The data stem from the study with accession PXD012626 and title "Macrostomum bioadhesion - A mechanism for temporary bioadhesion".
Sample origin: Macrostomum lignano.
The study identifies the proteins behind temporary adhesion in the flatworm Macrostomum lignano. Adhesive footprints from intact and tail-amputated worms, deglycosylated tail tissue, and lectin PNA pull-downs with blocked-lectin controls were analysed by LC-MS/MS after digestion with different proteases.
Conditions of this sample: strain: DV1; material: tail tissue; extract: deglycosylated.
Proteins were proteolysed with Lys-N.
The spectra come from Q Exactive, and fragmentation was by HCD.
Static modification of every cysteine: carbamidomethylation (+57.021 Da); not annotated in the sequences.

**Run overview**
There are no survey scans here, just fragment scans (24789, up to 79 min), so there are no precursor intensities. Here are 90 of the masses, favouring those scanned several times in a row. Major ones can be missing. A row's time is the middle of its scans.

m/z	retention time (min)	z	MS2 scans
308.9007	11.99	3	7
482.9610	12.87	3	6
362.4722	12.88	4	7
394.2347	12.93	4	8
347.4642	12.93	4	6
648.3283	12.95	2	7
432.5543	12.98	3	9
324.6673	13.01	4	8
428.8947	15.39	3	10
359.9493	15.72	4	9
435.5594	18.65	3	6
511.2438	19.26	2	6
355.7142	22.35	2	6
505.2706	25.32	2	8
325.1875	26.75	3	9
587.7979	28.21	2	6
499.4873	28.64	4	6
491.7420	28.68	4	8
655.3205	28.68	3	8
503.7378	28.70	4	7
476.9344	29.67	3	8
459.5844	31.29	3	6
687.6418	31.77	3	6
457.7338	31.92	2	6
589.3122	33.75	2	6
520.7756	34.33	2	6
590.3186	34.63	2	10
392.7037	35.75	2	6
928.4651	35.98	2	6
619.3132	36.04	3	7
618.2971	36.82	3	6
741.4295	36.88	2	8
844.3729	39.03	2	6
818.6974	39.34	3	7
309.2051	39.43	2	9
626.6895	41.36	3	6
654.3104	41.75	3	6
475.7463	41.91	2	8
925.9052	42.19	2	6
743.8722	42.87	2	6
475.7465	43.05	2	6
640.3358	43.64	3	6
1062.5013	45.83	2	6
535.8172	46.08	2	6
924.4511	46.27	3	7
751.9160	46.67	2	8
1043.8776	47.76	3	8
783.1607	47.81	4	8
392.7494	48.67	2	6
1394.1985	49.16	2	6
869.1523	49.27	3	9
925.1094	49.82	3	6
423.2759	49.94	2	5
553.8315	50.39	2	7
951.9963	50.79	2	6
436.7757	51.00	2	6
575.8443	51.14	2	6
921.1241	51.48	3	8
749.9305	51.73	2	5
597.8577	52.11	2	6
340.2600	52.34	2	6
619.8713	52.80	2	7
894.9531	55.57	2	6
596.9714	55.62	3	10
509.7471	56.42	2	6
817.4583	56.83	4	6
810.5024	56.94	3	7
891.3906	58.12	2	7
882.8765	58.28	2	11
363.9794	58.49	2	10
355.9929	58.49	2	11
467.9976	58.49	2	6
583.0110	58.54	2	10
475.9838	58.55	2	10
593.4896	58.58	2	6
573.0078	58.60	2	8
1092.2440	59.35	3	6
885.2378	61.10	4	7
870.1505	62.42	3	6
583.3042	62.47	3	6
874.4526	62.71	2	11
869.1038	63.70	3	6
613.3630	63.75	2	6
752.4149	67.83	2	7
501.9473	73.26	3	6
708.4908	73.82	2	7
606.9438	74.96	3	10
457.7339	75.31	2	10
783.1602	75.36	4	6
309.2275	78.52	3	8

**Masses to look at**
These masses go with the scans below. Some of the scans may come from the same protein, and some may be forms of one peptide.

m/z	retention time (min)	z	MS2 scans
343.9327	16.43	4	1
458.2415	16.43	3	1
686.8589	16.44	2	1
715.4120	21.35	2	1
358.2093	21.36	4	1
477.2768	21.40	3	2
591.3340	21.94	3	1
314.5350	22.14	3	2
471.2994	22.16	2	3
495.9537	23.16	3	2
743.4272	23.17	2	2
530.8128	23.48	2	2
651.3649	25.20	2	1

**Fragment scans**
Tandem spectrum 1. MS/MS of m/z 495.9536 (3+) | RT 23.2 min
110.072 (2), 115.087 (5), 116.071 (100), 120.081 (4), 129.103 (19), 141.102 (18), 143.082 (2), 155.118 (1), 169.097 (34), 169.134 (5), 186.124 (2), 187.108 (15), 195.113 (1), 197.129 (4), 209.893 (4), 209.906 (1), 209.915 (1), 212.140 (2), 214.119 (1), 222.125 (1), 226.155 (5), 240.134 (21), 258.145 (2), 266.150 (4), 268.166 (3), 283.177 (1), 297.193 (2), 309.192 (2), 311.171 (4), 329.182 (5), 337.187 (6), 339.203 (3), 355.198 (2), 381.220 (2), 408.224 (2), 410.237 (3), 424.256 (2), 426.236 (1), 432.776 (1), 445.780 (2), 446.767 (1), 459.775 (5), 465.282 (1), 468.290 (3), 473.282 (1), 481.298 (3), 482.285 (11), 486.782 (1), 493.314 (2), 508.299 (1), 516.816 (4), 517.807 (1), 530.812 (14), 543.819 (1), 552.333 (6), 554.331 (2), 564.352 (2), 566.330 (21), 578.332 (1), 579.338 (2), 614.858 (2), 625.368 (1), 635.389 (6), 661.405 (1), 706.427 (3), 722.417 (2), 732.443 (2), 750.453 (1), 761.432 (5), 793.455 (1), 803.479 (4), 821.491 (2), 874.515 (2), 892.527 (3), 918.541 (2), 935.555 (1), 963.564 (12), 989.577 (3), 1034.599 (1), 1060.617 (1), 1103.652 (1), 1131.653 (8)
Assigned peaks: y1+ +P 116.07, y2+ +A 187.11, y4+ +PA 355.20, y13++ 579.34, y14+++ +A 410.24, b2+ +KE 258.15, b3+ +A 329.18, b4+ +P 426.24, b5+ +K 554.33, b7+ +PV 750.45, b8+ +A 821.49, b9+ +A 892.53, b9++ 446.77, b10+ +A 963.56, b10++ 482.29, b11+ +P 1060.62, b11++ 530.81, b12+ +A 1131.65, b12++ 566.33, b13++ +P 614.86, y2-H2O+ 169.10, y4-H2O+ 337.19, b2-H2O+ 240.13, b3-H2O+ 311.17, b4-H2O+ 408.22, b7-H2O+ 732.44, b8-H2O+ 803.48, b9-H2O+ 874.52, b10-H2O++ 473.28, a12+ 1103.65, internal AA-CO 115.09, internal AA 143.08, internal PV-CO 169.13, internal PV 197.13, internal AAA 214.12, internal PK 226.16, internal PAP 266.15, internal PVA 268.17, internal APK 297.19, internal PVAA 339.20, internal PKPVA 493.31, internal PKPVAA 564.35
Proposed peptide: KEAPKPVAAAPAPAAP
Chance of being right: 0.99
Source protein: H15 domain-containing protein (BOX15_Mlig032874g2, A0A267F665)

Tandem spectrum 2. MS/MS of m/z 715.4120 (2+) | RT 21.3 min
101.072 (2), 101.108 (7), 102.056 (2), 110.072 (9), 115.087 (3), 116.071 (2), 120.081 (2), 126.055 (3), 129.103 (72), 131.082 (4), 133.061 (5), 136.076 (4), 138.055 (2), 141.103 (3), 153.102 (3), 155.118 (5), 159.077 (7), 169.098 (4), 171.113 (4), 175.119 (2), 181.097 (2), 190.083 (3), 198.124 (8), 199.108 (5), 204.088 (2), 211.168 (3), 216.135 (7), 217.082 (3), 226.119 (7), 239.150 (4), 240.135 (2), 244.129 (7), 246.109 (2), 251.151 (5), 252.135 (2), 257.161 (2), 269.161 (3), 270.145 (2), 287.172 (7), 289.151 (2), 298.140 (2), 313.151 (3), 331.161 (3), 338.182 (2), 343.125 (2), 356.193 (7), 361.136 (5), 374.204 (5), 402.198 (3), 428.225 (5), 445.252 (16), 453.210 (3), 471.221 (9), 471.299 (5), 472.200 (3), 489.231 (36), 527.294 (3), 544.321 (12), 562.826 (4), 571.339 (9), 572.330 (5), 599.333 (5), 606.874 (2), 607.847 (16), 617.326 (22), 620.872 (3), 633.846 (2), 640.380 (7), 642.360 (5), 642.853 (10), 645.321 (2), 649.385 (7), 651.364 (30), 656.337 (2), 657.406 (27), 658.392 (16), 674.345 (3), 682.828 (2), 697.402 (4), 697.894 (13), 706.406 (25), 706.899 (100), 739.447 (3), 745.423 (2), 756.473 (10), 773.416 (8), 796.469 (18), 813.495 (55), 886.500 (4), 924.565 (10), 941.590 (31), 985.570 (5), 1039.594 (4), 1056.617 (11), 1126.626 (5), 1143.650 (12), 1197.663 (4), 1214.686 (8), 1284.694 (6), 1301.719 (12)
Assigned peaks: y1+ +N 133.06, y2+ +G 190.08, y3+ +V 289.15, y4+ +R 445.25, y5+ +V 544.32, y6+ +L 657.41, y7+ +V 756.47, y8+ +G 813.50, y9+ +K 941.59, y9++ 471.30, y10+ +D 1056.62, y11+ +S 1143.65, y11++ 572.33, y12+ +A 1214.69, y12++ 607.85, y13+ +S 1301.72, y13++ 651.36, b2+ +KS 216.14, b3+ +A 287.17, b4+ +S 374.20, b5+ +D 489.23, b6+ +K 617.33, b7+ +G 674.35, b8+ +V 773.42, b9+ +L 886.50, b10+ +V 985.57, b11++ +R 571.34, b12++ +V 620.87, b13++ +G 649.39, y4-NH3+ 428.23, y5-NH3+ 527.29, y6-NH3+ 640.38, y7-NH3+ 739.45, y8-NH3+ 796.47, y9-NH3+ 924.57, y10-NH3+ 1039.59, y11-NH3+ 1126.63, y12-NH3+ 1197.66, y12-NH3++ 599.33, y13-NH3+ 1284.69, y13-H2O++ 642.36, y13-NH3++ 642.85, b2-H2O+ 198.12, b2-NH3+ 199.11, b3-H2O+ 269.16, b3-NH3+ 270.15, b4-H2O+ 356.19, b5-H2O+ 471.22, b5-NH3+ 472.20, b7-H2O+ 656.34, b11-NH3++ 562.83, a1+ 101.11, a8+ 745.42, parent-H2O++ 706.41, parent-NH3++ 706.90, internal SA-CO 131.08, internal SA 159.08, internal DK 244.13, internal SAS 246.11, internal SDK-H2O 313.15, internal SDK 331.16, internal SASD 361.14, internal ASDK 402.20
Proposed peptide: KSASDKGVLVRVGN
Chance of being right: 0.99
Source protein: H15 domain-containing protein (BOX15_Mlig032874g2, A0A267F665)

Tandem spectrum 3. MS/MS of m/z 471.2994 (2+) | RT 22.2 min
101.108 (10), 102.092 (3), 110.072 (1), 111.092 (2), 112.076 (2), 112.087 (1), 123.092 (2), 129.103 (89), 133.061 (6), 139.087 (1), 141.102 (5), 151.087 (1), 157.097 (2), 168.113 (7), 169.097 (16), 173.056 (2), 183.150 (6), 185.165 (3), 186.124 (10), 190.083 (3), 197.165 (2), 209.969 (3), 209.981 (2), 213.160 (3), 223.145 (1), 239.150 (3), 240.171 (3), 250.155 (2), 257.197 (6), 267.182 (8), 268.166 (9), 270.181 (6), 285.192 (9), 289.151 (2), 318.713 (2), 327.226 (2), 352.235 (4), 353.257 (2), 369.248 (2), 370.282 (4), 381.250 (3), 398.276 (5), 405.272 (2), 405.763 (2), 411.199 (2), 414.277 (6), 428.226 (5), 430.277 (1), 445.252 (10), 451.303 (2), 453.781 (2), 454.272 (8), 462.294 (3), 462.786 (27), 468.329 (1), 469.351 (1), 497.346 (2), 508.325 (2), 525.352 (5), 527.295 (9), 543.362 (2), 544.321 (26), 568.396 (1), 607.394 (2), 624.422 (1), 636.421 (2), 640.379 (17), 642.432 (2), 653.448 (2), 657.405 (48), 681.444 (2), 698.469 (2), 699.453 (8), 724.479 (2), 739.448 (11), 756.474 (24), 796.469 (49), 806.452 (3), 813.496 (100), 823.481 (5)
Compared with scan 2, this peptide measures about 488.23 Da lighter. Shared peaks include that scan's y1+, y2+, y3+, y4+, y5+, y6+, y7+ and y8+. Shifted by that mass, divided by the ion's charge: that scan's b7+ to 186.12 (b2+ here), b8+ to 285.19 (b3+ here), b9+ to 398.28 (b4+ here), b10+ to 497.35 (b5+ here), b11++ to 327.23 (b6++ here).
Assigned peaks: y1+ +N 133.06, y2+ +G 190.08, y3+ +V 289.15, y4+ +R 445.25, y5+ +V 544.32, y6+ +L 657.41, y7+ +V 756.47, y8+ +G 813.50, b2+ +KG 186.12, b3+ +V 285.19, b4+ +L 398.28, b5+ +V 497.35, b6+ +R 653.45, b6++ 327.23, b8++ +VG 405.27, y2-NH3+ 173.06, y4-NH3+ 428.23, y5-NH3+ 527.30, y6-NH3+ 640.38, y7-NH3+ 739.45, y8-NH3+ 796.47, b2-H2O+ 168.11, b2-NH3+ 169.10, b3-H2O+ 267.18, b3-NH3+ 268.17, b4-NH3+ 381.25, b5-H2O++ 240.17, b6-NH3+ 636.42, b6-NH3++ 318.71, a1+ 101.11, a3+ 257.20, a4+ 370.28, a5+ 469.35, parent-H2O++ 462.29, parent-NH3++ 462.79, internal GV-CO 129.10, internal GV 157.10, internal VL-CO 185.17, internal VL 213.16, internal GVL 270.18, internal GVLV 369.25, internal VLVR 468.33, immonium R-NH3 112.09
Proposed peptide: KGVLVRVGN
Chance of being right: 0.99
Source protein: H15 domain-containing protein (BOX15_Mlig032874g2, A0A267F665)

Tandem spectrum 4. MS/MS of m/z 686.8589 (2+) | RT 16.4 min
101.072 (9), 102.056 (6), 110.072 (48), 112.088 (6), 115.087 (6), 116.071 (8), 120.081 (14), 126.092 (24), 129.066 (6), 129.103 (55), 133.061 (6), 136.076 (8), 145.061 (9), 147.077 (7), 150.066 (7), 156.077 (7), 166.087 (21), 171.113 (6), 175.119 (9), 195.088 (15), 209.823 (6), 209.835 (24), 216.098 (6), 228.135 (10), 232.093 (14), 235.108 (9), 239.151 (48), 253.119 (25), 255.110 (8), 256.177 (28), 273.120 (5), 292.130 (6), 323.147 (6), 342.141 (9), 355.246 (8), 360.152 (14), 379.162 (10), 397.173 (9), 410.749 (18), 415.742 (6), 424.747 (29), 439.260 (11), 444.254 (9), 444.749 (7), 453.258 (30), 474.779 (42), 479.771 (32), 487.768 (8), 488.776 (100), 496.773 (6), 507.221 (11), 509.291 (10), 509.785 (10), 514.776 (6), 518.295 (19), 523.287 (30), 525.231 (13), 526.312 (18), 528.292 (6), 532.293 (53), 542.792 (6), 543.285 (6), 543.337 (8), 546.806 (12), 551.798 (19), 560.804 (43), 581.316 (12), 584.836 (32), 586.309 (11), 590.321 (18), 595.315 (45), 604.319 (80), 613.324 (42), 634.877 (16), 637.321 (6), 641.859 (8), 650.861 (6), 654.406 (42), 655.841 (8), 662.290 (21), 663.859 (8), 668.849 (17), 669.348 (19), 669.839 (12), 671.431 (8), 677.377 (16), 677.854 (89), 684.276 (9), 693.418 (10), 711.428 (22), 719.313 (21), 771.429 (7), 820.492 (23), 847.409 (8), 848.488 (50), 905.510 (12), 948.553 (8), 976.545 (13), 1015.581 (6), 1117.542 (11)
Assigned peaks: y1+ +F 166.09, y2+ +S 253.12, y4+ +SG 397.17, y6+ +GA 525.23, y7+ +H 662.29, y8+ +G 719.31, y9+ +K 847.41, y12+ +VGN 1117.54, y13++ +R 637.32, b2+ +VR 256.18, b3+ +V 355.25, b5+ +GN 526.31, b6+ +K 654.41, b7+ +G 711.43, b8+ +H 848.49, b8++ 424.75, b9+ +G 905.51, b9++ 453.26, b10+ +A 976.55, b10++ 488.78, b11++ +S 532.29, b12++ +G 560.80, b13++ +S 604.32, y2-H2O+ 235.11, y3-H2O+ 292.13, y4-H2O+ 379.16, y6-H2O+ 507.22, b2-NH3+ 239.15, b7-H2O+ 693.42, b8-H2O++ 415.74, b9-H2O++ 444.25, b9-NH3++ 444.75, b10-H2O++ 479.77, b11-H2O++ 523.29, b12-H2O++ 551.80, b13-H2O++ 595.32, a8+ 820.49, a10+ 948.55, parent-H2O++ 677.85, internal GA-CO 101.07, internal GA 129.07, internal SG 145.06, internal GH 195.09, internal GAS 216.10, internal SGS 232.09, internal GASG 273.12, internal GHGA 323.15, immonium H 110.07, immonium R-NH3 112.09, immonium F 120.08
Proposed peptide: VRVGNKGHGASGSF
Chance of being right: 0.99
Source protein: H15 domain-containing protein (BOX15_Mlig032874g2, A0A267F665)

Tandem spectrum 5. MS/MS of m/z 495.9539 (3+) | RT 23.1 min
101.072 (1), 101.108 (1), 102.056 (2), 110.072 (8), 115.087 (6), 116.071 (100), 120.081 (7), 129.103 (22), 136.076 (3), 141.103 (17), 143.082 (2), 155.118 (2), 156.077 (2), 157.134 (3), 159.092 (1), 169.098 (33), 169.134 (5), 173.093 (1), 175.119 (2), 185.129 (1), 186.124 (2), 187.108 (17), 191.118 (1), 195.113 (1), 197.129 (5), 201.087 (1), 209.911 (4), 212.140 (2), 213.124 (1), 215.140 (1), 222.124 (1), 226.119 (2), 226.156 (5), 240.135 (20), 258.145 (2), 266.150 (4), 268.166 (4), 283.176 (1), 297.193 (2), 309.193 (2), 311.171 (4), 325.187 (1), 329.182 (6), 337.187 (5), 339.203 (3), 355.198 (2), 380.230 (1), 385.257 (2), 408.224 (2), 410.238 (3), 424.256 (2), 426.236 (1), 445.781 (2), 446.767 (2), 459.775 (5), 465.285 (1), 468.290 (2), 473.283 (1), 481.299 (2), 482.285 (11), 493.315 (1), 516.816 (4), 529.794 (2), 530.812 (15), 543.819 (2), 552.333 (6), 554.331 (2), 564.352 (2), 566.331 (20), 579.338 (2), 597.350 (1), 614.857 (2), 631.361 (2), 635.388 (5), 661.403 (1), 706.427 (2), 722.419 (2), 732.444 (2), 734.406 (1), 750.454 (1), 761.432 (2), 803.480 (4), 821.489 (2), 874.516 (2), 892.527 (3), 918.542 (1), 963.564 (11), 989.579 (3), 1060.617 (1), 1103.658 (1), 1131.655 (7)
Same precursor as scan 1 and at about the same time. Recurring here: scan 1's b12+, b12++, b13++, y1+, y2+, y4+, y13++ and y14+++.
Assigned peaks: y1+ +P 116.07, y2+ +A 187.11, y4+ +PA 355.20, y13++ 579.34, y14+++ +A 410.24, b2+ +KE 258.15, b3+ +A 329.18, b4+ +P 426.24, b5+ +K 554.33, b7+ +PV 750.45, b8+ +A 821.49, b9+ +A 892.53, b9++ 446.77, b10+ +A 963.56, b10++ 482.29, b11+ +P 1060.62, b11++ 530.81, b12+ +A 1131.66, b12++ 566.33, b13++ +P 614.86, y2-H2O+ 169.10, y4-H2O+ 337.19, b2-H2O+ 240.14, b3-H2O+ 311.17, b4-H2O+ 408.22, b7-H2O+ 732.44, b8-H2O+ 803.48, b9-H2O+ 874.52, b10-H2O++ 473.28, a1+ 101.11, a12+ 1103.66, internal AA-CO 115.09, internal AA 143.08, internal PV-CO 169.13, internal EA-CO 173.09, internal PV 197.13, internal EA 201.09, internal PK 226.16, internal PAP 266.15, internal PVA 268.17, internal APK 297.19, internal PVAA 339.20, internal PKPVA 493.32, internal PKPVAA 564.35, immonium E 102.06
Proposed peptide: KEAPKPVAAAPAPAAP
Chance of being right: 0.99
Source protein: H15 domain-containing protein (BOX15_Mlig032874g2, A0A267F665)

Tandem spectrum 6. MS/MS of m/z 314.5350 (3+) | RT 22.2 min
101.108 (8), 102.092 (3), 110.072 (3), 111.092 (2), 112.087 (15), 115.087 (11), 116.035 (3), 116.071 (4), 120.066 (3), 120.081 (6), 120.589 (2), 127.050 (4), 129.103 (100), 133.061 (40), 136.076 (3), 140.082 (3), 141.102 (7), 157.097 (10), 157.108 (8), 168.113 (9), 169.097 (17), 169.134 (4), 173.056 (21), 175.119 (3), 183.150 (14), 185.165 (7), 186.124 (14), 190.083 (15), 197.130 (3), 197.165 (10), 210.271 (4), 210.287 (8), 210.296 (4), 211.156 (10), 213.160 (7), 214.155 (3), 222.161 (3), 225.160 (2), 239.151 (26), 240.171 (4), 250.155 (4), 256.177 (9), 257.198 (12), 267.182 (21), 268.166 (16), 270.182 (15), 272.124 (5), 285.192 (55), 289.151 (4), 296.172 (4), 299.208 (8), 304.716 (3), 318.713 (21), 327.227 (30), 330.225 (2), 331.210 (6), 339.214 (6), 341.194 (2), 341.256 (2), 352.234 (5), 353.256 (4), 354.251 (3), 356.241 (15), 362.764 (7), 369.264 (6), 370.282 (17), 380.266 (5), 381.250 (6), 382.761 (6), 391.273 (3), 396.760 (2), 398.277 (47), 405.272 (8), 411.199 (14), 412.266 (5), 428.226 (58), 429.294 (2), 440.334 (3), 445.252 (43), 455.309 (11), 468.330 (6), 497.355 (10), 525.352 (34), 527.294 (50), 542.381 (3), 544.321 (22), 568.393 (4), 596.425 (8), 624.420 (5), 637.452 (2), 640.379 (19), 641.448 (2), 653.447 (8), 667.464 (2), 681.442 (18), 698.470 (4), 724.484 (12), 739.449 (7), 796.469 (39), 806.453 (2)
The same neutral mass as scan 3, at another charge and at about the same time. Shared peaks include that scan's b6+, b6++, b8++, y1+, y2+, y3+, y4+ and y5+.
Assigned peaks: y1+ +N 133.06, y2+ +G 190.08, y3+ +V 289.15, y4+ +R 445.25, y5+ +V 544.32, b2+ +KG 186.12, b3+ +V 285.19, b4+ +L 398.28, b6+ +VR 653.45, b6++ 327.23, b8++ +VG 405.27, y1-NH3+ 116.04, y2-NH3+ 173.06, y3-NH3+ 272.12, y4-NH3+ 428.23, y5-NH3+ 527.29, y6-NH3+ 640.38, y7-NH3+ 739.45, y8-NH3+ 796.47, b2-H2O+ 168.11, b2-NH3+ 169.10, b3-H2O+ 267.18, b3-NH3+ 268.17, b4-H2O+ 380.27, b4-NH3+ 381.25, b5-H2O++ 240.17, b6-NH3++ 318.71, b8-NH3++ 396.76, a1+ 101.11, a3+ 257.20, a4+ 370.28, internal GV-CO 129.10, internal GV 157.10, internal VL-CO 185.17, internal VL 213.16, internal VR 256.18, internal GVL 270.18, internal LVR 369.26, internal VRVG 412.27, internal VLVR 468.33, immonium R-NH3 112.09
Proposed peptide: KGVLVRVGN
Chance of being right: 0.99
Source protein: H15 domain-containing protein (BOX15_Mlig032874g2, A0A267F665)

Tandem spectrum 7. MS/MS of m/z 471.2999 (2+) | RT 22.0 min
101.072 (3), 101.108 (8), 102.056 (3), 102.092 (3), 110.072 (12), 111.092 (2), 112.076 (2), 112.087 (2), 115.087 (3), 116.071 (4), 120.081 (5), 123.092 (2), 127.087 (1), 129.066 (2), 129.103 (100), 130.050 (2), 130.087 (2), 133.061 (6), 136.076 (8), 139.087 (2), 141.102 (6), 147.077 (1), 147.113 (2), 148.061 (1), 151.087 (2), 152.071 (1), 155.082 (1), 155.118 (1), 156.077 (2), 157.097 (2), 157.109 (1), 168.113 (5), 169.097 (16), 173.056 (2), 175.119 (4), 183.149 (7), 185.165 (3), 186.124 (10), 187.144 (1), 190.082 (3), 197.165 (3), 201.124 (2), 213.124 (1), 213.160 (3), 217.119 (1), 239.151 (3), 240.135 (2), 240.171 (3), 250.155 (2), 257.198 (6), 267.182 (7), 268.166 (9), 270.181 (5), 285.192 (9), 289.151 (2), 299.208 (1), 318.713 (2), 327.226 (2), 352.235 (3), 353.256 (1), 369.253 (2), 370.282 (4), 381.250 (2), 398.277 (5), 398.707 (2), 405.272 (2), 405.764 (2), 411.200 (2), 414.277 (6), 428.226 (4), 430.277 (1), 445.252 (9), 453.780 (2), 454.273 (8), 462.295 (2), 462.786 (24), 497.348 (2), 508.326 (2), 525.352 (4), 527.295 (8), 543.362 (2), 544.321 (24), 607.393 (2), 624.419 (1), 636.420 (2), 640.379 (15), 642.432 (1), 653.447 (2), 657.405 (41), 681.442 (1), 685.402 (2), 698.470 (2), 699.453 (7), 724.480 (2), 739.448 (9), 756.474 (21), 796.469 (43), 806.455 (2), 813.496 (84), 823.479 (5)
Same precursor as scan 3 and at about the same time. The peaks in common include scan 3's y1+, y2+, y3+, y4+, y5+, y6+, y7+ and y8+.
Assigned peaks: y1+ +N 133.06, y2+ +G 190.08, y3+ +V 289.15, y4+ +R 445.25, y5+ +V 544.32, y6+ +L 657.41, y7+ +V 756.47, y8+ +G 813.50, b2+ +KG 186.12, b3+ +V 285.19, b4+ +L 398.28, b5+ +V 497.35, b6+ +R 653.45, b6++ 327.23, b8++ +VG 405.27, y2-NH3+ 173.06, y4-NH3+ 428.23, y5-NH3+ 527.30, y6-NH3+ 640.38, y7-NH3+ 739.45, y8-NH3+ 796.47, b2-H2O+ 168.11, b2-NH3+ 169.10, b3-H2O+ 267.18, b3-NH3+ 268.17, b4-NH3+ 381.25, b5-H2O++ 240.17, b6-NH3+ 636.42, b6-NH3++ 318.71, a1+ 101.11, a3+ 257.20, a4+ 370.28, parent-H2O++ 462.30, parent-NH3++ 462.79, internal GV-CO 129.10, internal GV 157.10, internal VL-CO 185.17, internal VL 213.16, internal GVL 270.18, internal GVLV 369.25, immonium R-NH3 112.09
Proposed peptide: KGVLVRVGN
Chance of being right: 0.99
Source protein: H15 domain-containing protein (BOX15_Mlig032874g2, A0A267F665)

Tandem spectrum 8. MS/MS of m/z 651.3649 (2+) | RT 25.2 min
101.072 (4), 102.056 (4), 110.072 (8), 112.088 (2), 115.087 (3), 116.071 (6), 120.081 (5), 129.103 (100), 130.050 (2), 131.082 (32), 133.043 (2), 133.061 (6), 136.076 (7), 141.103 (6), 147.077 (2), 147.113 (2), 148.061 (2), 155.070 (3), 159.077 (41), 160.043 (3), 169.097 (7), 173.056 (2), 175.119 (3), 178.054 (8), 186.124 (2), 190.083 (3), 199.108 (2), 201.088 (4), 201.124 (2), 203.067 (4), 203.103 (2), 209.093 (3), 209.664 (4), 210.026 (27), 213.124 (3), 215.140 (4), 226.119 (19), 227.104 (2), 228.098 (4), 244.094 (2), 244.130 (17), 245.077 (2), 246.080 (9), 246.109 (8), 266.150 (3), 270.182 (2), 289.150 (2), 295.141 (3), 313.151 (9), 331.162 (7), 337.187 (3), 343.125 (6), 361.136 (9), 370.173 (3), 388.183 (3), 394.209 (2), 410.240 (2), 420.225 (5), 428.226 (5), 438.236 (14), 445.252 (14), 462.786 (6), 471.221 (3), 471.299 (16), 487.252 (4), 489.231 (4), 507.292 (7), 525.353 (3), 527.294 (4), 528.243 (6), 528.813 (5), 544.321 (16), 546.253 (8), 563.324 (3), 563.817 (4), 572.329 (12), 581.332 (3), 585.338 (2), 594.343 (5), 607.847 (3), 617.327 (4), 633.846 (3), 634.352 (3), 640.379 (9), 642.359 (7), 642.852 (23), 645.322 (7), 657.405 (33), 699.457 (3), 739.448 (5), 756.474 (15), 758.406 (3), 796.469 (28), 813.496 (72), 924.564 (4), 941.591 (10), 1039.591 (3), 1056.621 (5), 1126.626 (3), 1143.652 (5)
Compared with scan 2, this peptide measures about 128.09 Da lighter. Shared peaks include that scan's y7+, y8+, y9+, y9++, y10+, y11+, y11++ and y12++. Moved by the same mass: that scan's b3+ to 159.08 (b2+ here), b4+ to 246.11 (b3+ here), b5+ to 361.14 (b4+ here), b6+ to 489.23 (b5+ here), b7+ to 546.25 (b6+ here).
Assigned peaks: y1+ +N 133.06, y2+ +G 190.08, y3+ +V 289.15, y4+ +R 445.25, y5+ +V 544.32, y6+ +L 657.41, y7+ +V 756.47, y8+ +G 813.50, y9+ +K 941.59, y9++ 471.30, y10+ +D 1056.62, y10++ 528.81, y11+ +S 1143.65, y11++ 572.33, y12++ +A 607.85, b2+ +SA 159.08, b3+ +S 246.11, b4+ +D 361.14, b5+ +K 489.23, b6+ +G 546.25, b7+ +V 645.32, b8+ +L 758.41, b10++ +VR 507.29, b12++ +VG 585.34, y2-NH3+ 173.06, y4-NH3+ 428.23, y5-NH3+ 527.29, y6-NH3+ 640.38, y7-NH3+ 739.45, y8-NH3+ 796.47, y9-NH3+ 924.56, y9-NH3++ 462.79, y10-NH3+ 1039.59, y11-NH3+ 1126.63, y11-H2O++ 563.32, y11-NH3++ 563.82, b3-H2O+ 228.10, b4-H2O+ 343.13, b5-H2O+ 471.22, b6-H2O+ 528.24, a2+ 131.08, a7+ 617.33, parent-H2O++ 642.36, parent-NH3++ 642.85, internal KG 186.12, internal SD 203.07, internal DK 244.13, internal GVL 270.18, internal SDK-H2O 313.15, internal SDK 331.16, internal SDKG 388.18, immonium R-NH3 112.09
Proposed peptide: SASDKGVLVRVGN
Chance of being right: 0.99
Source protein: H15 domain-containing protein (BOX15_Mlig032874g2, A0A267F665)

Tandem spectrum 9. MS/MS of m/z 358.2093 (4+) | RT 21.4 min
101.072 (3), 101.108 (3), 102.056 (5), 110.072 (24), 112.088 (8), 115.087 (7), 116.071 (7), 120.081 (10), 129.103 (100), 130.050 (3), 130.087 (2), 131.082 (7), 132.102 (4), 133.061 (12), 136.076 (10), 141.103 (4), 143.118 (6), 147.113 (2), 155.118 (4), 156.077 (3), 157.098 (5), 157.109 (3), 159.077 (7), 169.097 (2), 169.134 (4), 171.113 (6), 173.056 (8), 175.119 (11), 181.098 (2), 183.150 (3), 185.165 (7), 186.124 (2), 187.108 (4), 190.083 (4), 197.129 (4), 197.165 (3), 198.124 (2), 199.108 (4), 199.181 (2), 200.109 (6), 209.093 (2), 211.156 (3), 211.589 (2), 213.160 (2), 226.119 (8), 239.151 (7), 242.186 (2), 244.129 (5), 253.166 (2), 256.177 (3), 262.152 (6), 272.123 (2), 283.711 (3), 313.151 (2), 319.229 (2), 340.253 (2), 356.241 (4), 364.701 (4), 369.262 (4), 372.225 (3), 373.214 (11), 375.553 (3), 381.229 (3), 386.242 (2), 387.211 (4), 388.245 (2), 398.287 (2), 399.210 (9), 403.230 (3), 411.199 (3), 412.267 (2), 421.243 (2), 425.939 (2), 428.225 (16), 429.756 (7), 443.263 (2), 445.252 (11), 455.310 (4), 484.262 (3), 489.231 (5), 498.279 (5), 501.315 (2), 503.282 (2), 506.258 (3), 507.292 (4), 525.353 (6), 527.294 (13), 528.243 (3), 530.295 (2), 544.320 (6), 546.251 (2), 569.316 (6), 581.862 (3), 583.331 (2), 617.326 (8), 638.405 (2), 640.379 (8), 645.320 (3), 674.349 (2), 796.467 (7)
Same neutral mass as scan 2, in a different charge state and at about the same time. Recurring here: that scan's b5+, b6+, b7+, y1+, y2+, y4+ and y5+.
Assigned peaks: y1+ +N 133.06, y2+ +G 190.08, y4+ +RV 445.25, y5+ +V 544.32, b5+ 489.23, b6+ +K 617.33, b7+ +G 674.35, b8++ +V 387.21, b11+++ +LVR 381.23, y2-NH3+ 173.06, y3-NH3+ 272.12, y4-NH3+ 428.23, y5-NH3+ 527.29, y6-NH3+ 640.38, y8-NH3+ 796.47, b2-H2O+ 198.12, b2-NH3+ 199.11, a1+ 101.11, internal LVR 369.26, internal VRVG 412.27, immonium R-NH3 112.09
Proposed peptide: KSASDKGVLVRVGN
Chance of being right: 0.99
Source protein: H15 domain-containing protein (BOX15_Mlig032874g2, A0A267F665)

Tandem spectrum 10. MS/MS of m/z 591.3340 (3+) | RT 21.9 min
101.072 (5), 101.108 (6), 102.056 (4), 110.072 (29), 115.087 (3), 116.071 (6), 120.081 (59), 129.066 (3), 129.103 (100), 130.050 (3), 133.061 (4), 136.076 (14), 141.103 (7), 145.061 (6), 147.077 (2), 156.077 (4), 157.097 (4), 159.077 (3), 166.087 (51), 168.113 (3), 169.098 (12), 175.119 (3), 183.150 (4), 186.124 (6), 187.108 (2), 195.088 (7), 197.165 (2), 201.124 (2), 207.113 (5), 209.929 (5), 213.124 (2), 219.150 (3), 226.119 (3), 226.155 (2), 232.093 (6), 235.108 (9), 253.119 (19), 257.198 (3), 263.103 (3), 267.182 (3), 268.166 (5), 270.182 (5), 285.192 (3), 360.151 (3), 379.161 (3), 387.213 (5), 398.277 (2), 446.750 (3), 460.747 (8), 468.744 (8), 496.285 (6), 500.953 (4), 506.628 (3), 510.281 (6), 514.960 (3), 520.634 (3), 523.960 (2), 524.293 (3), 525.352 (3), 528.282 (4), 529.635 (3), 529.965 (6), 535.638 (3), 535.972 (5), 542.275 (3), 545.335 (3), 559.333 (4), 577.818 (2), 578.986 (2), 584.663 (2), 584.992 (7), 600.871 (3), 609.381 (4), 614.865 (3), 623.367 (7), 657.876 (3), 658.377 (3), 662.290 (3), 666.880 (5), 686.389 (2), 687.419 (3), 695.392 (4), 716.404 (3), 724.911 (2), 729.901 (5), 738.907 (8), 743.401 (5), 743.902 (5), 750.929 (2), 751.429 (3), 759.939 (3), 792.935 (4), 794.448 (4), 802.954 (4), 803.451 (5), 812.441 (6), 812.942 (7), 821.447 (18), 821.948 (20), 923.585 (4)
Assigned peaks: y1+ +F 166.09, y2+ +S 253.12, y7+ 662.29, y15++ 743.40, y16++ +V 792.94, y17++ +G 821.45, b2+ +KG 186.12, b3+ +V 285.19, b4+ +L 398.28, b9+ 923.59, b17++ 802.95, y2-H2O+ 235.11, y4-H2O+ 379.16, y17-H2O++ 812.44, b2-H2O+ 168.11, b2-NH3+ 169.10, b3-H2O+ 267.18, b3-NH3+ 268.17, b12-NH3++ 614.87, b16-NH3++ 750.93, b17-NH3++ 794.45, a1+ 101.11, a3+ 257.20, parent-H2O+++ 584.66, parent-NH3+++ 584.99, internal GA-CO 101.07, internal GA 129.07, internal GV-CO 129.10, internal SG 145.06, internal GV 157.10, internal AS 159.08, internal GH 195.09, internal SGS 232.09, internal GVL 270.18, immonium H 110.07, immonium F 120.08, y15++ isotope 743.90, b16-NH3++ isotope 751.43, b17++ isotope 803.45, y17-H2O++ isotope 812.94, y17++ isotope 821.95
Proposed peptide: KGVLVRVGNKGHGASGSF at M+2
Chance of being right: 0.99
Source protein: H15 domain-containing protein (BOX15_Mlig032874g2, A0A267F665)

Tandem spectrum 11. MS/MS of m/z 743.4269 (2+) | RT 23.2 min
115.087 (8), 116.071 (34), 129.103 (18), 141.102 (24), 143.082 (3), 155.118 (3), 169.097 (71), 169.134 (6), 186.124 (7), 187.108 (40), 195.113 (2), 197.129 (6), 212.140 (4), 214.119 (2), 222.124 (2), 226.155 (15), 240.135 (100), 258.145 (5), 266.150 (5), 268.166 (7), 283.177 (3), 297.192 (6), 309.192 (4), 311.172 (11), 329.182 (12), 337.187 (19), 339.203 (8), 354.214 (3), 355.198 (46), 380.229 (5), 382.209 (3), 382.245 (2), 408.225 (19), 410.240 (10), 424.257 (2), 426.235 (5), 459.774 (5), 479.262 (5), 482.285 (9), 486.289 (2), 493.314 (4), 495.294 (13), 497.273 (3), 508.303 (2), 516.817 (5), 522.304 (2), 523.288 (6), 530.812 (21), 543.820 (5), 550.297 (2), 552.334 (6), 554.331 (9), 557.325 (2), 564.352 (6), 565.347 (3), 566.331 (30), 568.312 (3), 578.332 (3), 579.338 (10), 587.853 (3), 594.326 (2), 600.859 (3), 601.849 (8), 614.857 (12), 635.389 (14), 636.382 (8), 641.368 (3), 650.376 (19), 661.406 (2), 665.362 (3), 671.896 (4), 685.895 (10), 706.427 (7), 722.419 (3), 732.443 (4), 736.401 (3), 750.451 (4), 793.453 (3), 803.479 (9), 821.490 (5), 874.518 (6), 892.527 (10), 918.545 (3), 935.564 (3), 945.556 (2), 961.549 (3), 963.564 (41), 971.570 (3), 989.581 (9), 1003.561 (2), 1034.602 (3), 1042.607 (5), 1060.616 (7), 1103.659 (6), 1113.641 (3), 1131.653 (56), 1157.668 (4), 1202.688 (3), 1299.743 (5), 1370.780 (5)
The same neutral mass as scan 1, at another charge and at about the same time. Recurring here: that scan's b11++, b12+, b12++, b13++, y1+, y2+, y4+ and y13++.
Assigned peaks: y1+ +P 116.07, y2+ +A 187.11, y4+ +PA 355.20, y6+ +PA 523.29, y7+ +A 594.33, y8+ +A 665.36, y9+ +A 736.40, y13+ 1157.67, y13++ 579.34, b2+ +KE 258.15, b3+ +A 329.18, b4+ +P 426.24, b5+ +K 554.33, b7+ +PV 750.45, b8+ +A 821.49, b9+ +A 892.53, b10+ +A 963.56, b10++ 482.29, b11+ +P 1060.62, b11++ 530.81, b12+ +A 1131.65, b12++ 566.33, b13++ +P 614.86, b14+ +A 1299.74, b14++ 650.38, b15+ +A 1370.78, b15++ 685.90, y2-H2O+ 169.10, y4-H2O+ 337.19, b2-H2O+ 240.14, b3-H2O+ 311.17, b4-H2O+ 408.23, b7-H2O+ 732.44, b8-H2O+ 803.48, b9-H2O+ 874.52, b10-H2O+ 945.56, b11-H2O+ 1042.61, b11-NH3++ 522.30, b12-H2O+ 1113.64, b12-H2O++ 557.33, b14-H2O++ 641.37, a10+ 935.56, a12+ 1103.66, internal AA-CO 115.09, internal AA 143.08, internal PV-CO 169.13, internal PV 197.13, internal AAA 214.12, internal PK 226.16, internal PAP 266.15, internal PVA 268.17, internal APK 297.19, internal PVAA 339.20, internal PVAAA 410.24, internal PKPVA 493.31, internal PKPVAA 564.35
Proposed peptide: KEAPKPVAAAPAPAAP
Chance of being right: 0.99
Source protein: H15 domain-containing protein (BOX15_Mlig032874g2, A0A267F665)

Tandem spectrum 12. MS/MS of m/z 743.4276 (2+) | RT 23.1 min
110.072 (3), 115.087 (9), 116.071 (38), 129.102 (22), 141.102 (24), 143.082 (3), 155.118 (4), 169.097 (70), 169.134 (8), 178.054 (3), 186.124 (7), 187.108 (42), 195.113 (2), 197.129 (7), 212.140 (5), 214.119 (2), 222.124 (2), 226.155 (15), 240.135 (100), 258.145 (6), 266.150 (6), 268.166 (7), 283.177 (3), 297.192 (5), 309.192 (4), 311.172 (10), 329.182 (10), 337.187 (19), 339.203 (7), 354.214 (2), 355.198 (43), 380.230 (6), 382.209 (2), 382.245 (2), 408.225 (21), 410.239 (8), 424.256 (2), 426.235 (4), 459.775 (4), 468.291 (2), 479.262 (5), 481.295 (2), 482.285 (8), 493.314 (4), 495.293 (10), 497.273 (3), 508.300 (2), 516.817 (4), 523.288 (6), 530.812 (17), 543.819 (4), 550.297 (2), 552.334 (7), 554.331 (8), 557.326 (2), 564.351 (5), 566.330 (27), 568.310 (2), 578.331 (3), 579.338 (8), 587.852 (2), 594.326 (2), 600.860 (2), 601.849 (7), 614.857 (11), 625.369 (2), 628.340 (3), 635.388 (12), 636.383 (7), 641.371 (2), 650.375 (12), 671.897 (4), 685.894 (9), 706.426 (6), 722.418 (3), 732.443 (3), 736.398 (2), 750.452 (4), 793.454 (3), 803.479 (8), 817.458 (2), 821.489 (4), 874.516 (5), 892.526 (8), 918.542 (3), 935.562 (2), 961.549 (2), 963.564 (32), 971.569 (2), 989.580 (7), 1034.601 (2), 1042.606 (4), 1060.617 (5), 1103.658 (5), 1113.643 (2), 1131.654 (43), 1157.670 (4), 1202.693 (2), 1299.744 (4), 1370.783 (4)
Same neutral mass as scan 5, in a different charge state and at about the same time. Shared peaks include scan 5's b11++, b12+, b12++, b13++, y1+, y2+, y4+ and y13++.
Assigned peaks: y1+ +P 116.07, y2+ +A 187.11, y4+ +PA 355.20, y6+ +PA 523.29, y7+ +A 594.33, y9+ +AA 736.40, y13+ 1157.67, y13++ 579.34, b2+ +KE 258.15, b3+ +A 329.18, b4+ +P 426.24, b5+ +K 554.33, b7+ +PV 750.45, b8+ +A 821.49, b9+ +A 892.53, b10+ +A 963.56, b10++ 482.29, b11+ +P 1060.62, b11++ 530.81, b12+ +A 1131.65, b12++ 566.33, b13++ +P 614.86, b14+ +A 1299.74, b14++ 650.38, b15+ +A 1370.78, b15++ 685.89, y2-H2O+ 169.10, y4-H2O+ 337.19, b2-H2O+ 240.14, b3-H2O+ 311.17, b4-H2O+ 408.23, b7-H2O+ 732.44, b8-H2O+ 803.48, b9-H2O+ 874.52, b11-H2O+ 1042.61, b12-H2O+ 1113.64, b12-H2O++ 557.33, b14-H2O++ 641.37, a10+ 935.56, a12+ 1103.66, internal AA-CO 115.09, internal AA 143.08, internal PV-CO 169.13, internal PV 197.13, internal AAA 214.12, internal PK 226.16, internal PAP 266.15, internal PVA 268.17, internal APK 297.19, internal PVAA 339.20, internal PVAAA 410.24, internal PKPVA 493.31, internal PKPVAA 564.35
Proposed peptide: KEAPKPVAAAPAPAAP
Chance of being right: 0.99
Source protein: H15 domain-containing protein (BOX15_Mlig032874g2, A0A267F665)

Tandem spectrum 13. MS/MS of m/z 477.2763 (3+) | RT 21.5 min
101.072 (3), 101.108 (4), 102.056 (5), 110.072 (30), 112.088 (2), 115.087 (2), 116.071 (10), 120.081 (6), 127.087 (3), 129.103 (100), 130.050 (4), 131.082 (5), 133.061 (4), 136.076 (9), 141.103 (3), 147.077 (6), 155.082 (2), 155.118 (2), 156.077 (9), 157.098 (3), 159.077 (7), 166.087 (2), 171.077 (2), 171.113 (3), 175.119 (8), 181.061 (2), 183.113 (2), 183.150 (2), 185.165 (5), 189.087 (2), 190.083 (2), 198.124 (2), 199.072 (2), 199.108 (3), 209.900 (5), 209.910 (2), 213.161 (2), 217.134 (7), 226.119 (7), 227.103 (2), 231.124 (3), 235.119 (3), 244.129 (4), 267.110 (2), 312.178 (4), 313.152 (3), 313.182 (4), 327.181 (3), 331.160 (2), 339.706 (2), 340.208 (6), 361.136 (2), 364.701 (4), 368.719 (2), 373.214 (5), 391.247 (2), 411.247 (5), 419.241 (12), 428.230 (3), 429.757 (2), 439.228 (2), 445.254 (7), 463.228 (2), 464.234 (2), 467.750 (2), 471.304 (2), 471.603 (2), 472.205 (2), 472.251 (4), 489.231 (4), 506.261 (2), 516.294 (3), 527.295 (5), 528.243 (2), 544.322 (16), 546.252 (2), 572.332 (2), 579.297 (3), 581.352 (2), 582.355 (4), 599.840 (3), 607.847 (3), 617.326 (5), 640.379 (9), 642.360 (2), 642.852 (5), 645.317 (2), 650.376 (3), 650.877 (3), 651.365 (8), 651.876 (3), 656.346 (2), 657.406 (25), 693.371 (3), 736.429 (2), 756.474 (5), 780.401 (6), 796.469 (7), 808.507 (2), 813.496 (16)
The same neutral mass as scan 9, in a different charge state and at about the same time. The peaks in common include scan 9's b5+, b6+, y1+, y2+, y4+ and y5+.
Assigned peaks: y1+ +N 133.06, y2+ +G 190.08, y4+ +RV 445.25, y5+ +V 544.32, y6+ +L 657.41, y7+ +V 756.47, y8+ +G 813.50, y9++ +K 471.30, y11++ +SD 572.33, y12++ +A 607.85, y13++ +S 651.37, b5+ 489.23, b6+ +K 617.33, y4-NH3+ 428.23, y5-NH3+ 527.30, y6-NH3+ 640.38, y8-NH3+ 796.47, y13-H2O++ 642.36, y13-NH3++ 642.85, b2-H2O+ 198.12, b2-NH3+ 199.11, b5-NH3+ 472.21, a1+ 101.11, parent-NH3+++ 471.60, internal SDK-H2O 313.15, internal SDK 331.16, internal SASD 361.14, immonium R-NH3 112.09
Proposed peptide: KSASDKGVLVRVGN
Chance of being right: 0.99
Source protein: H15 domain-containing protein (BOX15_Mlig032874g2, A0A267F665)

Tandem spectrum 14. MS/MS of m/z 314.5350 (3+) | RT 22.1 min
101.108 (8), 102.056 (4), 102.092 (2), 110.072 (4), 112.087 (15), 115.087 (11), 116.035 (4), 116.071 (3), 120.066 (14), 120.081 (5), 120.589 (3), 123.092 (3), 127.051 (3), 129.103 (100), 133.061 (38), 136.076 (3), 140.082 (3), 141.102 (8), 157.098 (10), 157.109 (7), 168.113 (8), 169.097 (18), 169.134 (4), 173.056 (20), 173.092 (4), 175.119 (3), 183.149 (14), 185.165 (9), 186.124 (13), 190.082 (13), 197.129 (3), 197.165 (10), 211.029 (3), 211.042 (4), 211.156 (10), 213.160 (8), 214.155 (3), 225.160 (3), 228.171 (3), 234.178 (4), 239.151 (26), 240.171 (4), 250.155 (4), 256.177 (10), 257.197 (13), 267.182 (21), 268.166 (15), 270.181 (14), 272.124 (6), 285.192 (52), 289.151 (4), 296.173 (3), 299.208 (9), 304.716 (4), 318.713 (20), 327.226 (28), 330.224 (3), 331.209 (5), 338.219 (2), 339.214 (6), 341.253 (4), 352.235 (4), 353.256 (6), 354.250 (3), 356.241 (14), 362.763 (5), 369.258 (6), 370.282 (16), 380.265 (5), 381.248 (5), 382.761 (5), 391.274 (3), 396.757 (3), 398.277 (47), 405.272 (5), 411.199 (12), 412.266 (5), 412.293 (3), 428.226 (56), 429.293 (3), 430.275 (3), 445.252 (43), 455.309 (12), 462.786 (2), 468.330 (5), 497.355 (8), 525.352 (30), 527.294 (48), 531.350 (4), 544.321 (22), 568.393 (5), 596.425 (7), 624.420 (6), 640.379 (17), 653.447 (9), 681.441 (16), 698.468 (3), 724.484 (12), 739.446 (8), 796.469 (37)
Same precursor as scan 6 and at about the same time. The peaks in common include scan 6's b6+, b6++, b8++, y1+, y2+, y3+, y4+ and y5+.
Assigned peaks: y1+ +N 133.06, y2+ +G 190.08, y3+ +V 289.15, y4+ +R 445.25, y5+ +V 544.32, b2+ +KG 186.12, b3+ +V 285.19, b4+ +L 398.28, b6+ +VR 653.45, b6++ 327.23, b8++ +VG 405.27, y1-NH3+ 116.04, y2-NH3+ 173.06, y3-NH3+ 272.12, y4-NH3+ 428.23, y5-NH3+ 527.29, y6-NH3+ 640.38, y7-NH3+ 739.45, y8-NH3+ 796.47, b2-H2O+ 168.11, b2-NH3+ 169.10, b3-H2O+ 267.18, b3-NH3+ 268.17, b4-H2O+ 380.27, b4-NH3+ 381.25, b5-H2O++ 240.17, b6-NH3++ 318.71, b8-NH3++ 396.76, a1+ 101.11, a3+ 257.20, a4+ 370.28, internal GV-CO 129.10, internal GV 157.10, internal VL-CO 185.17, internal VL 213.16, internal VR 256.18, internal GVL 270.18, internal LVR 369.26, internal VRVG 412.27, internal VLVR 468.33, immonium R-NH3 112.09
Proposed peptide: KGVLVRVGN
Chance of being right: 0.99
Source protein: H15 domain-containing protein (BOX15_Mlig032874g2, A0A267F665)

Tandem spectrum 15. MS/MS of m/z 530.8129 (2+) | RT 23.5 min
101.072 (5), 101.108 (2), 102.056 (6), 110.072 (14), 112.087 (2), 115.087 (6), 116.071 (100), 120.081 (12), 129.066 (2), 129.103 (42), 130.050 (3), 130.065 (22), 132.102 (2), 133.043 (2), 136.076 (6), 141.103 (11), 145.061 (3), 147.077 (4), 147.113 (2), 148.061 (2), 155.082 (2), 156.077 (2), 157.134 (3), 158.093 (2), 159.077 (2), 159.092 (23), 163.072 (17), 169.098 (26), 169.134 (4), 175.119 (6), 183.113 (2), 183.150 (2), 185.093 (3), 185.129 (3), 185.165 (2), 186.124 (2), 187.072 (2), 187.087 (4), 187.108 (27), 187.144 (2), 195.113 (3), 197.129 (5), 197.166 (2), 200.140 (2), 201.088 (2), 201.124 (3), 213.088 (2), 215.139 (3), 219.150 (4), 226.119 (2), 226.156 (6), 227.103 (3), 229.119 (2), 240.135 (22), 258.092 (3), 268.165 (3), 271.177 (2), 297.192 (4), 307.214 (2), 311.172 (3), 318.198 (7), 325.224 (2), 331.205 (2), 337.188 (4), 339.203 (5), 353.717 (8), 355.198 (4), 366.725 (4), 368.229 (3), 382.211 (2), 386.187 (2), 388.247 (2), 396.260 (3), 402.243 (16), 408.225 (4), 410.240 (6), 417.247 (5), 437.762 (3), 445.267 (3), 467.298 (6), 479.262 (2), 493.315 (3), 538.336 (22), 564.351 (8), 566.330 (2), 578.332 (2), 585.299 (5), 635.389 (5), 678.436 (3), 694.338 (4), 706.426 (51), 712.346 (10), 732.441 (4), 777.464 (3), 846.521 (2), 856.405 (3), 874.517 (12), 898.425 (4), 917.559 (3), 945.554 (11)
Compared with scan 1, the neutral mass is about 425.23 Da lighter. The peaks in common include scan 1's y1+, y2+ and y4+. Moved by the same mass: that scan's b7+ to 325.22 (b3+ here), b8+ to 396.26 (b4+ here), b9+ to 467.30 (b5+ here), b10+ to 538.34 (b6+ here), b11+ to 635.39 (b7+ here).
Assigned peaks: y1+ +P 116.07, y2+ +A 187.11, y4+ +PA 355.20, b2+ +KP 226.16, b3+ +V 325.22, b4+ +A 396.26, b5+ +A 467.30, b6+ +A 538.34, b7+ +P 635.39, b7++ 318.20, b8+ +A 706.43, b8++ 353.72, b9++ +P 402.24, b10+ +A 874.52, b10++ 437.76, b11+ +A 945.55, y2-H2O+ 169.10, y3-H2O+ 240.14, y4-H2O+ 337.19, b3-H2O+ 307.21, a1+ 101.11, a8+ 678.44, a10+ 846.52, a11+ 917.56, internal PV-CO 169.13, internal PV 197.13, internal PVA 268.17, internal AAAP 311.17, internal PVAA 339.20, internal PAPAA 408.23, internal PVAAA 410.24
Proposed peptide: KPVAAAPAPAAP
Chance of being right: 0.99
Source protein: H15 domain-containing protein (BOX15_Mlig032874g2, A0A267F665)

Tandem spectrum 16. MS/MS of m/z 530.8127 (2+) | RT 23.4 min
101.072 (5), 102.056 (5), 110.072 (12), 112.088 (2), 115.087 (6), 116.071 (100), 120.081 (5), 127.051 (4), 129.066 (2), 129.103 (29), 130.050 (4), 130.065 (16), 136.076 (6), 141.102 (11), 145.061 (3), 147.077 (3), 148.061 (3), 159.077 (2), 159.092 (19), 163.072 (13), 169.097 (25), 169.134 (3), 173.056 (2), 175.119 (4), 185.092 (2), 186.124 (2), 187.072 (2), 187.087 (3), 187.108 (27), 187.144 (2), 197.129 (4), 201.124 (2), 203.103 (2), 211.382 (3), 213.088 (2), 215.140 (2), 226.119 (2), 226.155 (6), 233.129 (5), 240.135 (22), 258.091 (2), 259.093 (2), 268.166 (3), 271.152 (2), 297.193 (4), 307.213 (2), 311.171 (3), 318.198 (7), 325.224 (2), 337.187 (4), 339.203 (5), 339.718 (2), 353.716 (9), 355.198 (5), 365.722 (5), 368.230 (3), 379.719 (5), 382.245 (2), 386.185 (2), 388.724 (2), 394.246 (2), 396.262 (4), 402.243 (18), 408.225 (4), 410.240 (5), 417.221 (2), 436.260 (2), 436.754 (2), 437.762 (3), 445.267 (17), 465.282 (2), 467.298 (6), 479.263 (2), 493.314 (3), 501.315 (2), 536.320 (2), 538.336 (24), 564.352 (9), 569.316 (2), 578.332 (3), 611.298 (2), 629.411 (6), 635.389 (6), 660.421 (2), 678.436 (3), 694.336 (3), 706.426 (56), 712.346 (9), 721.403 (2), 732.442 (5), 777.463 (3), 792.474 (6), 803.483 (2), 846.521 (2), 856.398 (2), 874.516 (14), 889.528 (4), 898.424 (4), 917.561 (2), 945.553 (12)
The same precursor as scan 15 and at about the same time. Recurring here: scan 15's b8++, b9++, b10+, b10++, b11+, y1+, y2+ and y4+.
Assigned peaks: y1+ +P 116.07, y2+ +A 187.11, y4+ +PA 355.20, b2+ +KP 226.16, b3+ +V 325.22, b4+ +A 396.26, b5+ +A 467.30, b6+ +A 538.34, b7+ +P 635.39, b7++ 318.20, b8+ +A 706.43, b8++ 353.72, b9+ +P 803.48, b9++ 402.24, b10+ +A 874.52, b10++ 437.76, b11+ +A 945.55, y2-H2O+ 169.10, y3-H2O+ 240.14, y4-H2O+ 337.19, b3-H2O+ 307.21, a10+ 846.52, a11+ 917.56, internal PV-CO 169.13, internal PV 197.13, internal PVA 268.17, internal AAAP 311.17, internal PVAA 339.20, internal PAPAA 408.23, internal PVAAA 410.24
Proposed peptide: KPVAAAPAPAAP
Chance of being right: 0.99
Source protein: H15 domain-containing protein (BOX15_Mlig032874g2, A0A267F665)

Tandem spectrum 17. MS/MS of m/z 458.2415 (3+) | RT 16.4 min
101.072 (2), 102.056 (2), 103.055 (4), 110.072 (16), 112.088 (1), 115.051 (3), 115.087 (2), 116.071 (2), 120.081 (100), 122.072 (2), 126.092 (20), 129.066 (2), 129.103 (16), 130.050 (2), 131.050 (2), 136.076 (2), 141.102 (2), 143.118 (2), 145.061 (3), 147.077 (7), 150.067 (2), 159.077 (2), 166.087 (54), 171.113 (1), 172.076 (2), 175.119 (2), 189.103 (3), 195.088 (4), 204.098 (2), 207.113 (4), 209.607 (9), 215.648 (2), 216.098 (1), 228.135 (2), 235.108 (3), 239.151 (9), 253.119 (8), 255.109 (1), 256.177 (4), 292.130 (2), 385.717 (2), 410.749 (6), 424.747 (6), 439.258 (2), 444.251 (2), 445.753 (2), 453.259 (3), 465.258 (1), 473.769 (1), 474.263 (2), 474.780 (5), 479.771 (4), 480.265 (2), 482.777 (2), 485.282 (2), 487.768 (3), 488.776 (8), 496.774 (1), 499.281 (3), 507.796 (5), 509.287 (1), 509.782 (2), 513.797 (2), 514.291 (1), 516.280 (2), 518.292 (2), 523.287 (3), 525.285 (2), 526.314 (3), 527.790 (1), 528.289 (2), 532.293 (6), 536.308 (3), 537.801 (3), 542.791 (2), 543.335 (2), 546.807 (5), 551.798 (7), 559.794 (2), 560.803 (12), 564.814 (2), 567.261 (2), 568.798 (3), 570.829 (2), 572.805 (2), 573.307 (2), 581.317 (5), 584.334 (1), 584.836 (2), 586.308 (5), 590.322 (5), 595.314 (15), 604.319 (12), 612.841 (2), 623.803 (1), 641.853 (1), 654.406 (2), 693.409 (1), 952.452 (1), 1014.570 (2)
Same neutral mass as scan 4, at another charge and at about the same time. The peaks in common include scan 4's b8++, b9++, b10++, b11++, b12++, b13++, y1+ and y2+.
Assigned peaks: y1+ +F 166.09, y2+ +S 253.12, b2+ +VR 256.18, b5+ +VGN 526.31, b6+ +K 654.41, b8++ +GH 424.75, b9++ +G 453.26, b10++ +A 488.78, b11++ +S 532.29, b12++ +G 560.80, b13++ +S 604.32, y2-H2O+ 235.11, y3-H2O+ 292.13, b2-NH3+ 239.15, b5-NH3+ 509.29, b9-H2O++ 444.25, b10-H2O++ 479.77, b10-NH3++ 480.27, b11-H2O++ 523.29, b12-H2O++ 551.80, b13-H2O++ 595.31, internal GA-CO 101.07, internal GA 129.07, internal SG 145.06, internal AS 159.08, internal GH 195.09, internal GAS 216.10, immonium H 110.07, immonium R-NH3 112.09, immonium F 120.08
Proposed peptide: VRVGNKGHGASGSF
Chance of being right: 0.99
Source protein: H15 domain-containing protein (BOX15_Mlig032874g2, A0A267F665)

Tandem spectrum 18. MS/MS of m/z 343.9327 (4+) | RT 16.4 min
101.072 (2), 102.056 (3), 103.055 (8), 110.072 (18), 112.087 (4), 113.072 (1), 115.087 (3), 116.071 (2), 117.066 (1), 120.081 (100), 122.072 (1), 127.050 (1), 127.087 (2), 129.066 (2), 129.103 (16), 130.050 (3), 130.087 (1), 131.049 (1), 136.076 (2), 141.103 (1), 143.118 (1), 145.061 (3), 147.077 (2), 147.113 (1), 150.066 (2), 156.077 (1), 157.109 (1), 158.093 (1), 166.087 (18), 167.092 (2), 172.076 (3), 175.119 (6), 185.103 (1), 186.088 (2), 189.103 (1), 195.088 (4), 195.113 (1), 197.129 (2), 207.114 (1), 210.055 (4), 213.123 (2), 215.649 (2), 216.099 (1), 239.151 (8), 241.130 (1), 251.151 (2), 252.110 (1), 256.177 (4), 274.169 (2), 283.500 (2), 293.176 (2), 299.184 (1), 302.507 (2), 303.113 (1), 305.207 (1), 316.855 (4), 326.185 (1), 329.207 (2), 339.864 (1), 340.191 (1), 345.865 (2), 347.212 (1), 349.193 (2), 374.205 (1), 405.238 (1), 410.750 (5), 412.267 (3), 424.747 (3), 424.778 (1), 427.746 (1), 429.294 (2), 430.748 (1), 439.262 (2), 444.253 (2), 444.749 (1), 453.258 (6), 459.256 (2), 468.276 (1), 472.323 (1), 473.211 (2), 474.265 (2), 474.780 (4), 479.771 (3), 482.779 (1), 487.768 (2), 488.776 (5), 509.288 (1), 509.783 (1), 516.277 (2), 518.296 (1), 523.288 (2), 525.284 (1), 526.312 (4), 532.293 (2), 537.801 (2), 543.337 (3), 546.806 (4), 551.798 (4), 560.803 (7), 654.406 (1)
The same neutral mass as scan 17, in a different charge state and at about the same time. The peaks in common include that scan's b5+, b6+, b8++, b9++, b10++, b11++, b12++ and y1+.
Assigned peaks: y1+ +F 166.09, b2+ +VR 256.18, b4+ +VG 412.27, b5+ +N 526.31, b6+ +K 654.41, b8++ +GH 424.75, b8+++ 283.50, b9++ +G 453.26, b9+++ 302.51, b10++ +A 488.78, b10+++ 326.19, b11++ +S 532.29, b12++ +G 560.80, b12+++ 374.21, b2-NH3+ 239.15, b5-NH3+ 509.29, b7-H2O++ 347.21, b9-H2O++ 444.25, b9-NH3++ 444.75, b10-H2O++ 479.77, b11-H2O++ 523.29, b12-H2O++ 551.80, internal GA-CO 101.07, internal SG-CO 117.07, internal SG-H2O 127.05, internal GA 129.07, internal SG 145.06, internal GH-CO 167.09, internal GH 195.09, internal GAS 216.10, internal GHG 252.11, immonium H 110.07, immonium R-NH3 112.09, immonium F 120.08
Proposed peptide: VRVGNKGHGASGSF
Chance of being right: 0.99
Source protein: H15 domain-containing protein (BOX15_Mlig032874g2, A0A267F665)

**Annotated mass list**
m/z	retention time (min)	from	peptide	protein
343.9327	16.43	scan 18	VRVGNKGHGASGSF	H15 domain-containing protein (A0A267F665)
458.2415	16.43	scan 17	VRVGNKGHGASGSF	H15 domain-containing protein (A0A267F665)
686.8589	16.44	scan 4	VRVGNKGHGASGSF	H15 domain-containing protein (A0A267F665)
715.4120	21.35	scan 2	KSASDKGVLVRVGN	H15 domain-containing protein (A0A267F665)
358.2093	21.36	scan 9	KSASDKGVLVRVGN	H15 domain-containing protein (A0A267F665)
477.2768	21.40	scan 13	KSASDKGVLVRVGN	H15 domain-containing protein (A0A267F665)
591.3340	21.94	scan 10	KGVLVRVGNKGHGASGSF at M+2	H15 domain-containing protein (A0A267F665)
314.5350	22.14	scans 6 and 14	KGVLVRVGN	H15 domain-containing protein (A0A267F665)
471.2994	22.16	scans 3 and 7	KGVLVRVGN	H15 domain-containing protein (A0A267F665)
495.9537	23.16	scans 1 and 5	KEAPKPVAAAPAPAAP	H15 domain-containing protein (A0A267F665)
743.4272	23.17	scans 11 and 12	KEAPKPVAAAPAPAAP	H15 domain-containing protein (A0A267F665)
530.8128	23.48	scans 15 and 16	KPVAAAPAPAAP	H15 domain-containing protein (A0A267F665)
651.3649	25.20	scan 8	SASDKGVLVRVGN	H15 domain-containing protein (A0A267F665)

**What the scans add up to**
- Scans 1, 2, 3, 4, 5, 6, 7, 8, 9, 10, 11, 12, 13, 14, 15, 16, 17 and 18: 7 peptides of H15 domain-containing protein (BOX15_Mlig032874g2, A0A267F665). These scans cover residues 78-100 and 160-175 of its 219 residues.